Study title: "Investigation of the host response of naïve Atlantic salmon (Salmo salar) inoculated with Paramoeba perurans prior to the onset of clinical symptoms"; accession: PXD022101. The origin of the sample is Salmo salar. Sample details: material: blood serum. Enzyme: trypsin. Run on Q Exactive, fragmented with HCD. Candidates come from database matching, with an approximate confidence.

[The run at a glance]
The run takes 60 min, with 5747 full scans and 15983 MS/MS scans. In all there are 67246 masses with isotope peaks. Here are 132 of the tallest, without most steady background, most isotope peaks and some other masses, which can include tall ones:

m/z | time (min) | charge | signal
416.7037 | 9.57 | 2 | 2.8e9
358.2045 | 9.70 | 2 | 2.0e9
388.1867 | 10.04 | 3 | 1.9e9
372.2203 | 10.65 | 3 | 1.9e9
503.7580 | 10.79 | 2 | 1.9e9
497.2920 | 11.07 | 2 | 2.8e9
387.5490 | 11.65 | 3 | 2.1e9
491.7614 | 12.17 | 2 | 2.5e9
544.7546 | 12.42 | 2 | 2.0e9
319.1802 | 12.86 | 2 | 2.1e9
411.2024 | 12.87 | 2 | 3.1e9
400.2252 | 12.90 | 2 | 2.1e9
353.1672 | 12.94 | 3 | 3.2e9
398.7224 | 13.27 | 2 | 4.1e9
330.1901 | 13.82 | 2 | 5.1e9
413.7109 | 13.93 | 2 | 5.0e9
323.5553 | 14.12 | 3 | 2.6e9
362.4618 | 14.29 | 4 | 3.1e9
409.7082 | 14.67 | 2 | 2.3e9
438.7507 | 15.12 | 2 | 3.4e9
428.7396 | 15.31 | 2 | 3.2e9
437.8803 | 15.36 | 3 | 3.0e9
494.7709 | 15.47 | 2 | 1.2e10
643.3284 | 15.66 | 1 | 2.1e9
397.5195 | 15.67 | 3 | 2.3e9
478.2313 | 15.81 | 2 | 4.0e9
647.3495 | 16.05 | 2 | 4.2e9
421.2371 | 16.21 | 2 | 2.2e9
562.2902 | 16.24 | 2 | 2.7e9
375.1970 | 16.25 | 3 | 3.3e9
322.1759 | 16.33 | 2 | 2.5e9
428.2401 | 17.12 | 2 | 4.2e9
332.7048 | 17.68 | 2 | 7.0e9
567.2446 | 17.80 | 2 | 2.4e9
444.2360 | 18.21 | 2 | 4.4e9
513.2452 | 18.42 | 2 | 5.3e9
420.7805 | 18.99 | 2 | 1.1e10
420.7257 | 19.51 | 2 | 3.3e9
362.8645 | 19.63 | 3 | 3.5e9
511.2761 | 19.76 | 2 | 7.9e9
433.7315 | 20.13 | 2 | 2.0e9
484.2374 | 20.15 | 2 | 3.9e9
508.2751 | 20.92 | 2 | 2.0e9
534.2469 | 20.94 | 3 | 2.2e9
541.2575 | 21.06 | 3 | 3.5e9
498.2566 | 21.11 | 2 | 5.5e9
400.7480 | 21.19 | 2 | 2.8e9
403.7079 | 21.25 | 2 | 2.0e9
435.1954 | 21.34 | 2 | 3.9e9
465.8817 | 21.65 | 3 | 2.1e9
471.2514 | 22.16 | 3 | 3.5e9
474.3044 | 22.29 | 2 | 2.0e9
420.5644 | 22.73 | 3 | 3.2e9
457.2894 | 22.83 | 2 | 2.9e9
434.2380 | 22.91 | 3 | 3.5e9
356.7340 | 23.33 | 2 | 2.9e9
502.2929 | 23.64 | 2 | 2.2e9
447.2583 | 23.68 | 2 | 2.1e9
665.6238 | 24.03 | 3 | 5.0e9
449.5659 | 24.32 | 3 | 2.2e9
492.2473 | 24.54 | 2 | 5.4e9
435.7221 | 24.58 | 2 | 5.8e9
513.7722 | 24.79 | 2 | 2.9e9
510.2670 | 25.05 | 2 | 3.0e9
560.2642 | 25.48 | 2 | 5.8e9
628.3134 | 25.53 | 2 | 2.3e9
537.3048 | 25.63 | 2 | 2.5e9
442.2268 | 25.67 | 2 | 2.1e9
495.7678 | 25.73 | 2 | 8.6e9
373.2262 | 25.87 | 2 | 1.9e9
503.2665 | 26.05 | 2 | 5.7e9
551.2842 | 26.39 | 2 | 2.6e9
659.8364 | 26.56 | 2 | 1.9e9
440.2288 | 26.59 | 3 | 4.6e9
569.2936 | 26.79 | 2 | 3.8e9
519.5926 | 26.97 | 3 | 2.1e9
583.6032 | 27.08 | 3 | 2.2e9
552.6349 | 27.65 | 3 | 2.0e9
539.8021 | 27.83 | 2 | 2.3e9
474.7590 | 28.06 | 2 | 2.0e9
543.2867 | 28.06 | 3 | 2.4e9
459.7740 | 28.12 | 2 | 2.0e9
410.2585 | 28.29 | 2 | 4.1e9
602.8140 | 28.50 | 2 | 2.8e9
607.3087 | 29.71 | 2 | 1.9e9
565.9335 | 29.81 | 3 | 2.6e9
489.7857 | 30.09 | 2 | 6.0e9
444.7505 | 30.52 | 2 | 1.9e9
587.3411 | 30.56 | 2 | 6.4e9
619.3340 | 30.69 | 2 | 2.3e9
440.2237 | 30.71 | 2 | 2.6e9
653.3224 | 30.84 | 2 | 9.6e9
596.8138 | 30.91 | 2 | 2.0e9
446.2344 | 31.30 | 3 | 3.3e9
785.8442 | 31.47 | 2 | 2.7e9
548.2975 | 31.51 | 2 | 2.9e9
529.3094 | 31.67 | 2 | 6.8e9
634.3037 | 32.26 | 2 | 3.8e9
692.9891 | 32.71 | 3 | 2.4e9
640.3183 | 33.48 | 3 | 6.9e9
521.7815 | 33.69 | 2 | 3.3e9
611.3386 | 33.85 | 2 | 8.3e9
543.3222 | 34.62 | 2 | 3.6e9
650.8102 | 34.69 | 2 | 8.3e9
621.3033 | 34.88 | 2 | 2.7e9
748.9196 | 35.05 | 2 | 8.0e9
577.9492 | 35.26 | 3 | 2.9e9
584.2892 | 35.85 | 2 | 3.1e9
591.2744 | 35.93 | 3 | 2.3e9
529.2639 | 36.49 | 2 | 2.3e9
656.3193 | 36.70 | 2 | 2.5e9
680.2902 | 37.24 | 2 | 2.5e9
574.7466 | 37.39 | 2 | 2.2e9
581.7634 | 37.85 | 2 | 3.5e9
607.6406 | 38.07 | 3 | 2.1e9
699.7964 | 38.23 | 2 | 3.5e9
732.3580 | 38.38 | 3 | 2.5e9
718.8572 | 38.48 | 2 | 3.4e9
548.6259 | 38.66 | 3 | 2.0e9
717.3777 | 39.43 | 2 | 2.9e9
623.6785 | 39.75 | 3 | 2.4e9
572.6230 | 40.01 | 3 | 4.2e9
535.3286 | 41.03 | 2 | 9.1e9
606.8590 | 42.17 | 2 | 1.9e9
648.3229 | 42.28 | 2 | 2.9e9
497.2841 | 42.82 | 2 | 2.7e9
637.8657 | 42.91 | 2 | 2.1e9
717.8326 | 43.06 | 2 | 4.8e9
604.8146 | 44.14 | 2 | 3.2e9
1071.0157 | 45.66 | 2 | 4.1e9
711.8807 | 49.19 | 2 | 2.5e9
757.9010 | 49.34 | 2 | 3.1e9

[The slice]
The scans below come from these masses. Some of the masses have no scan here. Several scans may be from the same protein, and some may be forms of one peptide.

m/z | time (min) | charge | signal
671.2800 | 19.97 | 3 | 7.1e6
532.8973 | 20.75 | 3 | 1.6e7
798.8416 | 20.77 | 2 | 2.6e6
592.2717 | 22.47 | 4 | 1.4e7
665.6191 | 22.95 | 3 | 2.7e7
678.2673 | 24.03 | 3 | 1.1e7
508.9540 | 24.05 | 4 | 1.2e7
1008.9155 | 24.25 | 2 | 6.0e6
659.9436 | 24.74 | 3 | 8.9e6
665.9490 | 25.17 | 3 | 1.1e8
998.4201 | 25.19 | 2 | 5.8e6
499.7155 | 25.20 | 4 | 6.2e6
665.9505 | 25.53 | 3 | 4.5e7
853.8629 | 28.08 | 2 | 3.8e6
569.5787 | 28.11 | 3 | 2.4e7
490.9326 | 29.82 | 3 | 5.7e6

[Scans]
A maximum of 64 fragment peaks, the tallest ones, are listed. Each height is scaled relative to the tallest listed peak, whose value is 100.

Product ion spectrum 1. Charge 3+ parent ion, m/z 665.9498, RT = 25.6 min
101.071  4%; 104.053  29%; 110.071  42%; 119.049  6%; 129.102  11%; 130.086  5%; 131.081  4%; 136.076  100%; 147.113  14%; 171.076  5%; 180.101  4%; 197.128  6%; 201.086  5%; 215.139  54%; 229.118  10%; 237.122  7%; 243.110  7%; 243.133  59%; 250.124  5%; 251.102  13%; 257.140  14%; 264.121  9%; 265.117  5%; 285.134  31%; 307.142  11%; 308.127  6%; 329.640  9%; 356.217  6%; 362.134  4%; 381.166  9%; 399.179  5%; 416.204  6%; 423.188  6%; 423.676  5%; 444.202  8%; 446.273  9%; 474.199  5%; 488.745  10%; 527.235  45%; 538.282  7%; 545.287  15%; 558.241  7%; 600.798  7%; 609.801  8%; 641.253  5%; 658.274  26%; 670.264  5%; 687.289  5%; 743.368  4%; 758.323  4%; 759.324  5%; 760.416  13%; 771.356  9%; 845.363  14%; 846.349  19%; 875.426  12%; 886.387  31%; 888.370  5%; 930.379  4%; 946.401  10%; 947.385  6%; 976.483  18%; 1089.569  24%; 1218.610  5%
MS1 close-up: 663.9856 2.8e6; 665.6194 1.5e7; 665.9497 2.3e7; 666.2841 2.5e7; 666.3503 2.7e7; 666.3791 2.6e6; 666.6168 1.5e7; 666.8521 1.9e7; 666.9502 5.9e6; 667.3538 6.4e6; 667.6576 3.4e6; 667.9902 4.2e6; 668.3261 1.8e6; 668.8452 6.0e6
Match: HFNQMLDYTSAENHC(cam)K selected as M+1 (prob. 30%)
Protein: Lectin (LOC106597314, A0A1S3QVR5), if the peptide is right
Fragment annotation:
  101.071 imm(Q)
  104.053 imm(M)
  110.071 imm(H)
  129.102 y1-H2O
  130.086 y1-NH3
  136.076 imm(Y)
  147.113 y1
  201.086 internal AE
  229.118 internal LD
  237.122 internal YT-CO
  243.110 internal NQ
  257.140 a2
  264.121 b4^2+
  265.117 internal YT
  285.134 b2
  307.142 y2
  329.640 b5^2+
  381.166 b3-H2O
  399.179 b3
  423.188 y7^2+
  444.202 y3
  527.235 b4
  558.241 y4
  641.253 b5-NH3
  658.274 b5
  670.264 y5-NH3
  687.289 y5
  743.368 a6
  758.323 y6
  759.324 y6 iso1
  771.356 b6
  845.363 y7
  886.387 b7
  946.401 y8

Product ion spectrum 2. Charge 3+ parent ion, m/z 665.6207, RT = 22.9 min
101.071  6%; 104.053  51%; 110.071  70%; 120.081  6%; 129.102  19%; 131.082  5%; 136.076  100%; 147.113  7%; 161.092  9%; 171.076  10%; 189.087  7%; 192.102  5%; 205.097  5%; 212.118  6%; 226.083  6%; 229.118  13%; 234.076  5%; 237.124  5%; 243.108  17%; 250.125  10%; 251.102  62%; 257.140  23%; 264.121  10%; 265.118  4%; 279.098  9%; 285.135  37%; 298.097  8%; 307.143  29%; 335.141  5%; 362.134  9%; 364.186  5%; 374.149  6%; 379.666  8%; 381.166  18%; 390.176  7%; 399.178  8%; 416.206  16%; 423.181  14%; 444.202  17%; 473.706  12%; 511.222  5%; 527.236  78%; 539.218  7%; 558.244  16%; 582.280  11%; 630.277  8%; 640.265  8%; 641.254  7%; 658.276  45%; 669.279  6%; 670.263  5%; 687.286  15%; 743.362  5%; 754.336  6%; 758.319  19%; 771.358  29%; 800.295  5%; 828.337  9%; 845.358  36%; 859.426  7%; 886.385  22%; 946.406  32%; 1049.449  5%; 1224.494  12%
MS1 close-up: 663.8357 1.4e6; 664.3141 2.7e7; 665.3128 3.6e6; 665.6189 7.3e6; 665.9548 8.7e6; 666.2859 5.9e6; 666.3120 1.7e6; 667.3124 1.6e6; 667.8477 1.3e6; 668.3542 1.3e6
Match: HFNQMLDYTSAENHC(cam)K (prob. 99%)
Protein: Lectin (LOC106597314, A0A1S3QVR5)
Fragment annotation:
  101.071 imm(Q)
  104.053 imm(M)
  110.071 imm(H)
  120.081 imm(F)
  129.102 y1-H2O
  136.076 imm(Y)
  147.113 y1
  161.092 internal TS-CO
  171.076 internal TS-H2O
  189.087 internal TS
  229.118 internal LD
  237.124 internal YT-CO
  243.108 internal NQ
  251.102 internal DY-CO
  257.140 a2
  264.121 b4^2+
  265.118 internal YT
  279.098 internal DY
  285.135 b2
  298.097 internal HC(cam)
  307.143 y2
  335.141 y5-H2O^2+
  374.149 internal NQM
  379.666 y6^2+
  381.166 b3-H2O
  390.176 internal FNQ
  399.178 b3
  423.181 y7^2+
  444.202 y3
  473.706 y8^2+
  527.236 b4
  558.244 y4
  630.277 a5
  640.265 b5-H2O
  641.254 b5-NH3
  658.276 b5
  669.279 y5-H2O
  670.263 y5-NH3
  687.286 y5
  743.362 a6
  754.336 b6-NH3
  758.319 y6
  771.358 b6
  828.337 y7-NH3
  845.358 y7
  886.385 b7
  946.406 y8
  1049.449 b8
  1224.494 y10

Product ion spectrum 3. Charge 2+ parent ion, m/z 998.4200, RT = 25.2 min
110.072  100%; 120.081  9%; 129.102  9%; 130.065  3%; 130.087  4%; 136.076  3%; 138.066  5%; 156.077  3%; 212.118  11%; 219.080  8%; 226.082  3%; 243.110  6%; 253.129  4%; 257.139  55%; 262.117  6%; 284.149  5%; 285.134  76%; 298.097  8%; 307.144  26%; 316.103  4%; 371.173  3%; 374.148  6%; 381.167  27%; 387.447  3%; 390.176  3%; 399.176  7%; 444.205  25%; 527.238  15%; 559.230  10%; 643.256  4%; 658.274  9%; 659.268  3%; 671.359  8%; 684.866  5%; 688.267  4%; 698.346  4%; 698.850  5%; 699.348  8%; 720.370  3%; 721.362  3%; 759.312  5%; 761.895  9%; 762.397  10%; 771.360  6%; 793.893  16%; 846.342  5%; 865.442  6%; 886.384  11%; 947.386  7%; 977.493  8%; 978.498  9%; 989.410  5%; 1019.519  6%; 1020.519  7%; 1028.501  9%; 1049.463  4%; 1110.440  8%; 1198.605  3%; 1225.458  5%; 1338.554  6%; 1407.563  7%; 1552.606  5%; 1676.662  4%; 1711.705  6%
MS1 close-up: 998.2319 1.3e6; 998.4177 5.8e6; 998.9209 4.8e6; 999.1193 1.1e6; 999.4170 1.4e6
Compared with scan 2, the neutral mass is about 0.99 Da heavier. Shared peaks include scan 2's b3, b4, b5, b6, b7, b8, y2 and y3. Moved by the same mass: that scan's y4 to 559.230, y5 to 688.267, y6 to 759.312, y7 to 846.342, y8 to 947.386.
Match: HFNQMLDYTSAEN(deam)HC(cam)K (prob. 99%)
Protein: Lectin (LOC106597314, A0A1S3QVR5)
Fragment annotation:
  110.072 imm(H)
  120.081 imm(F)
  129.102 y1-H2O
  130.087 y1-NH3
  136.076 imm(Y)
  243.110 internal NQ
  257.139 a2
  262.117 internal FN
  285.134 b2
  298.097 internal HC(cam)
  307.144 y2
  374.148 internal NQM
  381.167 b3-H2O
  390.176 internal FNQ
  399.176 b3
  444.205 y3
  527.238 b4
  559.230 y4
  658.274 b5
  688.267 y5
  759.312 y6
  771.360 b6
  846.342 y7
  886.384 b7
  947.386 y8
  989.410 prec-H2O^2+
  1049.463 b8
  1110.440 y9
  1225.458 y10
  1338.554 y11
  1711.705 y14

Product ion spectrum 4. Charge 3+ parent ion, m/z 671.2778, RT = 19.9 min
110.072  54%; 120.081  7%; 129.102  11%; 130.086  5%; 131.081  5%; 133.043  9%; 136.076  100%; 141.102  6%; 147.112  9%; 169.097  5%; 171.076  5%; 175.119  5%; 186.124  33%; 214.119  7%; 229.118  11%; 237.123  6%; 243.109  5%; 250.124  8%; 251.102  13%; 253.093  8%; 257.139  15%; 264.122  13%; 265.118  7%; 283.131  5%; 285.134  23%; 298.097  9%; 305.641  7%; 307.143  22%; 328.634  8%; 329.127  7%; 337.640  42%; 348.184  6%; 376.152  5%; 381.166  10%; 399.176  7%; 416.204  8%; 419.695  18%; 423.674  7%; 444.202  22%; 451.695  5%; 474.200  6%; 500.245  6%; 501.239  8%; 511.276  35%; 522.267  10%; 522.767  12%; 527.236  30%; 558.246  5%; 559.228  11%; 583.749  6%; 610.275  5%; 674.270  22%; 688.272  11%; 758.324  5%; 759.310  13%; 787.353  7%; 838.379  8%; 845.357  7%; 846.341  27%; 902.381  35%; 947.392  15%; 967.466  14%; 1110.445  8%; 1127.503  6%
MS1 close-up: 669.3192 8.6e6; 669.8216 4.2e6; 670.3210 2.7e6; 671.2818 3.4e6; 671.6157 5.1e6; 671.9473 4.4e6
Against scan 3, the neutral mass is about 15.99 Da heavier. Shared peaks include scan 3's y2, y3, y4, y5, y6, y7, y8 and y9. Moved by the same mass: scan 3's b5 to 674.270, b6 to 787.353, b7 to 902.381.
Match: HFNQM(ox)LDYTSAEN(deam)HC(cam)K (prob. 98%)
Protein: Lectin (LOC106597314, A0A1S3QVR5)
Fragment annotation:
  110.072 imm(H)
  120.081 imm(F)
  129.102 y1-H2O
  130.086 y1-NH3
  133.043 imm(C(cam))
  136.076 imm(Y)
  147.112 y1
  229.118 internal LD
  237.123 internal YT-CO
  243.109 internal NQ
  253.093 internal N(deam)H
  257.139 a2
  264.122 b4^2+
  265.118 internal YT
  285.134 b2
  298.097 internal HC(cam)
  307.143 y2
  328.634 b5-H2O^2+
  329.127 b5-NH3^2+
  337.640 b5^2+
  376.152 internal M(ox)LD
  381.166 b3-H2O
  399.176 b3
  423.674 y7^2+
  444.202 y3
  451.695 b7^2+
  474.200 y8^2+
  527.236 b4
  559.228 y4
  583.749 b9^2+
  610.275 b5-CH4SO
  674.270 b5
  688.272 y5
  759.310 y6
  787.353 b6
  838.379 b7-CH4SO
  846.341 y7
  902.381 b7
  947.392 y8
  1110.445 y9

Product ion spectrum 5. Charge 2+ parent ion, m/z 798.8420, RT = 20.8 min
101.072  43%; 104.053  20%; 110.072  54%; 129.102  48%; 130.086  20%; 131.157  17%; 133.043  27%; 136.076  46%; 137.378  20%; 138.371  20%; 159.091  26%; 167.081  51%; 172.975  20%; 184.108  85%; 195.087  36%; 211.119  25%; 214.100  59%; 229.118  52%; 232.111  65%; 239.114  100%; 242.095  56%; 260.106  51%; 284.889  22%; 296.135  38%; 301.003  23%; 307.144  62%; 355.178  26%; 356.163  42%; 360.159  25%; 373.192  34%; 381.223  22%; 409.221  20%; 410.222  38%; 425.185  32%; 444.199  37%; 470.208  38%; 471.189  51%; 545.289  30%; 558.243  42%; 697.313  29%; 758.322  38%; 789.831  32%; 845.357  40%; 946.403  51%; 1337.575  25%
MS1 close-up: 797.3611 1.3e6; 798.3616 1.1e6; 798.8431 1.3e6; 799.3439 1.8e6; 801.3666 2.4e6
Relative to scan 2, this peptide measures about 398.17 Da lighter. The peaks in common include that scan's y2, y3, y4, y6, y7 and y8. Moved by the same mass: scan 2's b5 to 260.106 (b2 here), b6 to 373.192 (b3 here).
Match: QMLDYTSAENHC(cam)K (prob. 99%)
Protein: Lectin (LOC106597314, A0A1S3QVR5)
Fragment annotation:
  101.072 a1
  104.053 imm(M)
  110.072 imm(H)
  129.102 y1-H2O
  130.086 y1-NH3
  133.043 imm(C(cam))
  136.076 imm(Y)
  229.118 internal LD
  232.111 a2
  242.095 b2-H2O
  260.106 b2
  307.144 y2
  355.178 b3-H2O
  356.163 b3-NH3
  360.159 internal MLD
  373.192 b3
  444.199 y3
  470.208 b4-H2O
  471.189 b4-NH3
  558.243 y4
  758.322 y6
  789.831 prec-H2O^2+
  845.357 y7
  946.403 y8
  1337.575 y11

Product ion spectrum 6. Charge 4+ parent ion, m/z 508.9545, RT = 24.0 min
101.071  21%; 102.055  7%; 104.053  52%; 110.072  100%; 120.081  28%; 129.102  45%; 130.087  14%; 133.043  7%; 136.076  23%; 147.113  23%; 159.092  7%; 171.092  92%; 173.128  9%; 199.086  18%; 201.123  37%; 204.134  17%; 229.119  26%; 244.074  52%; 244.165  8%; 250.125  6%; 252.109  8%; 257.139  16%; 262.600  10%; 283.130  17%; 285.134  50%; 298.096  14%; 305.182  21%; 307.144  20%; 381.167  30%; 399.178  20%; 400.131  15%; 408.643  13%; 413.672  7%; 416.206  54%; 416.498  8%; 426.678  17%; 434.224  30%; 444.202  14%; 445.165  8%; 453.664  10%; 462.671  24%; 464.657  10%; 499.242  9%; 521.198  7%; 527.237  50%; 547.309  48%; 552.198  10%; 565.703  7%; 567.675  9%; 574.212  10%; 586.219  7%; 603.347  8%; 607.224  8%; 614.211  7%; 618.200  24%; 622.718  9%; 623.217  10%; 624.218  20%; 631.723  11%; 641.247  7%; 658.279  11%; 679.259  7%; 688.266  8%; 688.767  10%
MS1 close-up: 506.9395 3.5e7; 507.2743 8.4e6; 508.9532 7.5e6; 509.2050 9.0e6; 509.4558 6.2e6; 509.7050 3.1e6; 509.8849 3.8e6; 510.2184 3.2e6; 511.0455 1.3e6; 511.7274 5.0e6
Against scan 2, this peptide measures about 37.95 Da heavier. Recurring here: that scan's b2, b3, b4, b5, y1, y2 and y3.
Match: HFNQMLDYTSAENHC(cam)K with a calcium ion in place of two protons (+37.947 Da); the site is not settled (prob. 90%)
Protein: Lectin (LOC106597314, A0A1S3QVR5)
Fragment annotation:
  101.071 imm(Q)
  104.053 imm(M)
  110.072 imm(H)
  120.081 imm(F)
  129.102 y1-H2O
  130.087 y1-NH3
  133.043 imm(C(cam))
  136.076 imm(Y)
  147.113 y1
  257.139 a2
  285.134 b2
  307.144 y2
  381.167 b3-H2O
  399.178 b3
  444.202 y3
  499.242 a4
  527.237 b4
  565.703 y9-NH3^2+
  574.212 y9^2+
  622.718 y10-H2O^2+
  623.217 y10-NH3^2+
  631.723 y10^2+
  641.247 b5-NH3
  658.279 b5
  679.259 y11-H2O^2+
  688.266 y11^2+
  688.767 y11^2+ iso1

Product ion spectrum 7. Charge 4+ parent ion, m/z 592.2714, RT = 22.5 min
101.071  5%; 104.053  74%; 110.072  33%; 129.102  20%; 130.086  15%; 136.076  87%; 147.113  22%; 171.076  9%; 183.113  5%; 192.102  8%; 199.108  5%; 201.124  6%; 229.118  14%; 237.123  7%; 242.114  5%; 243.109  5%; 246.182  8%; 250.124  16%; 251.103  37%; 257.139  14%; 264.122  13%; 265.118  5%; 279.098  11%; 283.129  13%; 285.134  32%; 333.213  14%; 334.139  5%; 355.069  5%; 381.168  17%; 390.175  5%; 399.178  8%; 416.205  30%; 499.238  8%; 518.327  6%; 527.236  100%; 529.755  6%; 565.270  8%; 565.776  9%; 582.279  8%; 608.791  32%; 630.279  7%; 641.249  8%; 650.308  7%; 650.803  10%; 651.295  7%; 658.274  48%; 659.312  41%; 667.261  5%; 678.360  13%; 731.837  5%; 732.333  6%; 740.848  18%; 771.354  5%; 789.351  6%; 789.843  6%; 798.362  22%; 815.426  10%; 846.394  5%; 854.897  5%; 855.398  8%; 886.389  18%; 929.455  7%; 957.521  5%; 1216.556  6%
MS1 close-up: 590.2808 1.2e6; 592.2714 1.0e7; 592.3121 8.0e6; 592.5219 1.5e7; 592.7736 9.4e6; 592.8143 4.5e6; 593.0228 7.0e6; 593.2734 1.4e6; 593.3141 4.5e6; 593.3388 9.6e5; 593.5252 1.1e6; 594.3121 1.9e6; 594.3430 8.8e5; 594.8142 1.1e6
Against scan 2, this peptide measures about 371.22 Da heavier. The peaks in common include scan 2's b2, b3, b4, b4^2+, b5, b6, b7 and y1. Moved by the same mass, divided by the ion's charge: scan 2's y2 to 678.360 (y5 here), y3 to 815.426 (y6 here), y4 to 929.455 (y7 here), y6^2+ to 565.270 (y9^2+ here), y7 to 1216.556 (y10 here).
Match: HFNQMLDYTSAENHC(cam)K(cam)SVK (prob. 90%)
Protein: Lectin (LOC106597314, A0A1S3QVR5)
Fragment annotation:
  101.071 imm(Q)
  104.053 imm(M)
  110.072 imm(H)
  129.102 y1-H2O
  130.086 y1-NH3
  136.076 imm(Y)
  147.113 y1
  201.124 internal LD-CO
  229.118 internal LD
  237.123 internal YT-CO
  243.109 internal NQ
  246.182 y2
  251.103 internal DY-CO
  257.139 a2
  264.122 b4^2+
  265.118 internal YT
  279.098 internal DY
  285.134 b2
  333.213 y3
  381.168 b3-H2O
  390.175 internal FNQ
  399.178 b3
  499.238 a4
  518.327 y4
  527.236 b4
  529.755 y8^2+
  565.270 y9^2+
  565.776 y9^2+ iso1
  608.791 y10^2+
  630.279 a5
  641.249 b5-NH3
  650.308 y11-H2O^2+
  650.803 y11-NH3^2+
  658.274 b5
  659.312 y11^2+
  678.360 y5
  731.837 y12-H2O^2+
  732.333 y12-NH3^2+
  740.848 y12^2+
  771.354 b6
  789.351 y13-H2O^2+
  789.843 y13-NH3^2+
  798.362 y13^2+
  815.426 y6
  846.394 y14-NH3^2+
  854.897 y14^2+
  855.398 y14^2+ iso1
  886.389 b7
  929.455 y7
  1216.556 y10

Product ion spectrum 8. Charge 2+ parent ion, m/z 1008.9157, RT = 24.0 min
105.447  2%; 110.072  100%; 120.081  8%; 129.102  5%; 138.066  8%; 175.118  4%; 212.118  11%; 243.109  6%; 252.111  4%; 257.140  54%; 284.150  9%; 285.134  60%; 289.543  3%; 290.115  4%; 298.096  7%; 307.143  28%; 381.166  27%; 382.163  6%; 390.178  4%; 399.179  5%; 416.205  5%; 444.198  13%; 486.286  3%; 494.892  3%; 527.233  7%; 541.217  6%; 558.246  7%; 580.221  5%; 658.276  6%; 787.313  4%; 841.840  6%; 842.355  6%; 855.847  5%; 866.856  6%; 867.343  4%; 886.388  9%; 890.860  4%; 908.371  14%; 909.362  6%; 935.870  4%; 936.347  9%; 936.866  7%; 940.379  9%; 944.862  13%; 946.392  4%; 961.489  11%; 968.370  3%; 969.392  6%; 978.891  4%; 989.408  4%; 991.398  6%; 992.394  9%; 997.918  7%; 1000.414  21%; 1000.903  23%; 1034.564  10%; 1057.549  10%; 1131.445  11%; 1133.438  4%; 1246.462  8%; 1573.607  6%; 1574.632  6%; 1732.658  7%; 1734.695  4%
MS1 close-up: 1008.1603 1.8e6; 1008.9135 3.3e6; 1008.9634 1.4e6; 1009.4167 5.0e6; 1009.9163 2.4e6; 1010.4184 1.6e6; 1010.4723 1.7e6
Compared with scan 2, the neutral mass is about 21.98 Da heavier. The peaks in common include scan 2's b2, b3, b4, b5, b7, y2, y3 and y4. Moved by the same mass: that scan's y7 to 867.343, y8 to 968.370, y10 to 1246.462.
Match: HFNQMLDYTSAENHC(cam)K and a sodium ion in place of a proton (+21.982 Da), position not fixed by the fragments (prob. 90%)
Protein: Lectin (LOC106597314, A0A1S3QVR5)
Fragment annotation:
  110.072 imm(H)
  120.081 imm(F)
  129.102 y1-H2O
  243.109 internal NQ
  257.140 a2
  285.134 b2
  290.115 y2-NH3
  298.096 internal HC(cam)
  307.143 y2
  381.166 b3-H2O
  390.178 internal FNQ
  399.179 b3
  444.198 y3
  527.233 b4
  541.217 y4-NH3
  558.246 y4
  658.276 b5
  787.313 b13^2+
  855.847 b14^2+
  866.856 y14^2+
  867.343 y7
  886.388 b7
  935.870 b15^2+
  940.379 y15^2+
  968.370 y8
  1000.414 prec-NH3^2+
  1131.445 y9
  1246.462 y10
  1573.607 b13

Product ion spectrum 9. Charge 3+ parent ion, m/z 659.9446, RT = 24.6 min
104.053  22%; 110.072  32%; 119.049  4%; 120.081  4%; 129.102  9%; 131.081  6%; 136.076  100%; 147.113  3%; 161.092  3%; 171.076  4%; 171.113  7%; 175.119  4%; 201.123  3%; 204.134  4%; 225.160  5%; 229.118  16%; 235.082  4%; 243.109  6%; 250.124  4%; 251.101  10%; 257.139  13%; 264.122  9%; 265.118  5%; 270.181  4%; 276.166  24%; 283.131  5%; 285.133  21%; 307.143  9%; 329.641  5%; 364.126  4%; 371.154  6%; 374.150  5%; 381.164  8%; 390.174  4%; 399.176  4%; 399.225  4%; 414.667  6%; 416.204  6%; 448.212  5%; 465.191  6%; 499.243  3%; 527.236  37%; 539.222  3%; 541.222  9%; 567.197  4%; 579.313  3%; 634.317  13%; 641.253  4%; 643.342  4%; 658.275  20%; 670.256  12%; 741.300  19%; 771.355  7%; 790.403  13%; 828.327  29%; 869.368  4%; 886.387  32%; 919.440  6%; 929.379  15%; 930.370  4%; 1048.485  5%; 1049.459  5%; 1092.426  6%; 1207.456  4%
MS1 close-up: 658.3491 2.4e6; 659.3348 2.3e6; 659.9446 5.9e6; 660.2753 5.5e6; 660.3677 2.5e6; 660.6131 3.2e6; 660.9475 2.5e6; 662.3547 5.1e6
Relative to scan 2, this peptide measures about 17.03 Da lighter. The peaks in common include scan 2's b4, b4^2+, b5, b6, b7, b8, y1 and y2. Moved by the same mass, divided by the ion's charge: that scan's y4 to 541.222, y5 to 670.256, y6 to 741.300, y6^2+ to 371.154, y7 to 828.327.
Match: HFNQMLDYTSAEN(-nh3)HC(cam)K (prob. 70%)
Protein: Lectin (LOC106597314, A0A1S3QVR5), if the peptide is right
Fragment annotation:
  104.053 imm(M)
  110.072 imm(H)
  120.081 imm(F)
  129.102 y1-H2O
  136.076 imm(Y)
  147.113 y1
  201.123 internal LD-CO
  229.118 internal LD
  235.082 internal N(-nh3)H
  243.109 internal NQ
  257.139 a2
  264.122 b4^2+
  265.118 internal YT
  285.133 b2
  307.143 y2
  329.641 b5^2+
  364.126 internal EN(-nh3)H
  371.154 y6^2+
  374.150 internal NQM
  381.164 b3-H2O
  390.174 internal FNQ
  399.176 b3
  414.667 y7^2+
  465.191 y8^2+
  499.243 a4
  527.236 b4
  541.222 y4
  641.253 b5-NH3
  658.275 b5
  670.256 y5
  741.300 y6
  771.355 b6
  828.327 y7
  869.368 b7-NH3
  886.387 b7
  929.379 y8
  1049.459 b8
  1092.426 y9
  1207.456 y10

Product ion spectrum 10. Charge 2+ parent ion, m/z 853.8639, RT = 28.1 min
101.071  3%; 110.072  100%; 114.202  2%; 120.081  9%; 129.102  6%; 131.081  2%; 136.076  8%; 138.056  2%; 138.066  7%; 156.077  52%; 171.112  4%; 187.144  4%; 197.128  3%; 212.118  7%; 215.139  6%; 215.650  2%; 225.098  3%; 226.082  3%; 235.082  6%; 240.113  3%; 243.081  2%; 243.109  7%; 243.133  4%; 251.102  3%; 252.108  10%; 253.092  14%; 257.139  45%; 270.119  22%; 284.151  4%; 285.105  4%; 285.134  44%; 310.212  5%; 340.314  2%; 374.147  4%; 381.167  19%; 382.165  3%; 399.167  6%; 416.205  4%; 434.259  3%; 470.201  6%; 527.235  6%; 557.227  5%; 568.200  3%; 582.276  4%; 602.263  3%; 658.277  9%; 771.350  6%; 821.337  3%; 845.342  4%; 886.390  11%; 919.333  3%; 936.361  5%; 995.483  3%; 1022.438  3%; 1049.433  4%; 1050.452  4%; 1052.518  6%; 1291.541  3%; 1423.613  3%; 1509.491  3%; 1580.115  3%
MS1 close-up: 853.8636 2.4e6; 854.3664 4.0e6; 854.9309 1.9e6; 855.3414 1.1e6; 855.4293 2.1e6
Against scan 2, this peptide measures about 288.13 Da lighter. The peaks in common include scan 2's b2, b4, b5, b6, b7 and b8. Moved by the same mass: scan 2's y3 to 156.077 (y1 here), y4 to 270.119 (y2 here), y5 to 399.167 (y3 here), y6 to 470.201 (y4 here), y7 to 557.227 (y5 here).
Match: HFNQMLDYTSAENH (prob. 99%)
Protein: Lectin (LOC106597314, A0A1S3QVR5)
Fragment annotation:
  101.071 imm(Q)
  110.072 imm(H)
  120.081 imm(F)
  136.076 imm(Y)
  138.066 y1-H2O
  156.077 y1
  243.109 internal NQ
  252.108 y2-H2O
  253.092 y2-NH3
  257.139 a2
  270.119 y2
  285.134 b2
  374.147 internal NQM
  381.167 b3-H2O
  399.167 y3
  470.201 y4
  527.235 b4
  557.227 y5
  658.277 b5
  771.350 b6
  821.337 y7
  845.342 prec-NH3^2+
  886.390 b7
  919.333 y8-NH3
  936.361 y8
  1049.433 b8
  1291.541 b11-NH3

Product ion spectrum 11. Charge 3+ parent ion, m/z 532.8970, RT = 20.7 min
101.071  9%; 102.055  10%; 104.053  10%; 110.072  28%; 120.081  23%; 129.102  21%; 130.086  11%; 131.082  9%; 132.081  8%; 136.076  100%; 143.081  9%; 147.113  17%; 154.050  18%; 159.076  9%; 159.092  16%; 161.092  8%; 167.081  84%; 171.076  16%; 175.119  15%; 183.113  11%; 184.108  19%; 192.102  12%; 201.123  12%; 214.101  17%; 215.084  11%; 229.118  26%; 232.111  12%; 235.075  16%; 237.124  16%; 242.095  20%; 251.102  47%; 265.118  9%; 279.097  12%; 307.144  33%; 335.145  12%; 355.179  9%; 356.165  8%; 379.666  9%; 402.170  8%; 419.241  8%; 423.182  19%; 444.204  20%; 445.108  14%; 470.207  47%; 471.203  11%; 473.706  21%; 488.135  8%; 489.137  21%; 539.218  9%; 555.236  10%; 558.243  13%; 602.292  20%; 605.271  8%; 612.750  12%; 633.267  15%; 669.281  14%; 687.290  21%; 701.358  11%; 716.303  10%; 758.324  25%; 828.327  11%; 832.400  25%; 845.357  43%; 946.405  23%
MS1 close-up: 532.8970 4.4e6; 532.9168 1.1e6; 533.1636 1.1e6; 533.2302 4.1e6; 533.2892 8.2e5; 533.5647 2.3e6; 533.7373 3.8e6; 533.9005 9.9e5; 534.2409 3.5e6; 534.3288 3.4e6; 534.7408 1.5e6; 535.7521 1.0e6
The same neutral mass as scan 5, in a different charge state and at about the same time. The peaks in common include scan 5's y2, y3, y4, y6, y7 and y8.
Match: QMLDYTSAENHC(cam)K (prob. 99%)
Protein: Lectin (LOC106597314, A0A1S3QVR5)
Fragment annotation:
  101.071 a1
  102.055 imm(E)
  104.053 imm(M)
  110.072 imm(H)
  129.102 y1-H2O
  130.086 y1-NH3
  131.082 internal SA-CO
  136.076 imm(Y)
  147.113 y1
  159.076 internal SA
  201.123 internal LD-CO
  229.118 internal LD
  232.111 a2
  237.124 internal YT-CO
  242.095 b2-H2O
  251.102 internal DY-CO
  265.118 internal YT
  279.097 internal DY
  307.144 y2
  335.145 y5-H2O^2+
  355.179 b3-H2O
  356.165 b3-NH3
  379.666 y6^2+
  423.182 y7^2+
  444.204 y3
  470.207 b4-H2O
  473.706 y8^2+
  555.236 y9^2+
  558.243 y4
  612.750 y10^2+
  633.267 b5-H2O
  687.290 y5
  758.324 y6
  828.327 y7-NH3
  845.357 y7
  946.405 y8

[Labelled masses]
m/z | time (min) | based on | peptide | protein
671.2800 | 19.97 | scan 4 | HFNQM(ox)LDYTSAEN(deam)HC(cam)K | Lectin (A0A1S3QVR5)
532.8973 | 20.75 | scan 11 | QMLDYTSAENHC(cam)K | Lectin (A0A1S3QVR5)
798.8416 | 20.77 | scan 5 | QMLDYTSAENHC(cam)K | Lectin (A0A1S3QVR5)
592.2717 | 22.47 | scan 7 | HFNQMLDYTSAENHC(cam)K(cam)SVK | Lectin (A0A1S3QVR5)
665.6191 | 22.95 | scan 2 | HFNQMLDYTSAENHC(cam)K | Lectin (A0A1S3QVR5)
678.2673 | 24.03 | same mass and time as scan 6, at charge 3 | HFNQMLDYTSAENHC(cam)K + a calcium ion in place of two protons (+37.947 Da) (site open) | Lectin (A0A1S3QVR5)
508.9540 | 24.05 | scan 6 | HFNQMLDYTSAENHC(cam)K with a calcium ion in place of two protons (+37.947 Da); the site is not settled | Lectin (A0A1S3QVR5)
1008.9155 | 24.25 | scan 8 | HFNQMLDYTSAENHC(cam)K with a sodium ion in place of a proton (+21.982 Da) (unlocalised) | Lectin (A0A1S3QVR5)
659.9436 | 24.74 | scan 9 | HFNQMLDYTSAEN(-nh3)HC(cam)K (uncertain) | Lectin (A0A1S3QVR5), if the peptide is right
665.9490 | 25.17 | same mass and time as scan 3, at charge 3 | HFNQMLDYTSAEN(deam)HC(cam)K | Lectin (A0A1S3QVR5)
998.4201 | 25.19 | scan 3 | HFNQMLDYTSAEN(deam)HC(cam)K | Lectin (A0A1S3QVR5)
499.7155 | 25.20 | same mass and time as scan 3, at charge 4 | HFNQMLDYTSAEN(deam)HC(cam)K | Lectin (A0A1S3QVR5)
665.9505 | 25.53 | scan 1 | HFNQMLDYTSAENHC(cam)K selected as M+1 (only a guess) | Lectin (A0A1S3QVR5), if the peptide is right
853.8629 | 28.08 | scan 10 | HFNQMLDYTSAENH | Lectin (A0A1S3QVR5)
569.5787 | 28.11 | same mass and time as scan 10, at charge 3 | HFNQMLDYTSAENH | Lectin (A0A1S3QVR5)
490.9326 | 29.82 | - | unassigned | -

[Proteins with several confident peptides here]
- Scans 2, 3, 4, 5, 6, 7, 8, 10 and 11: 4 peptides of Lectin (LOC106597314, A0A1S3QVR5). These scans cover residues 56-74 of its 201 residues. Scans 1 and 9 may belong here too.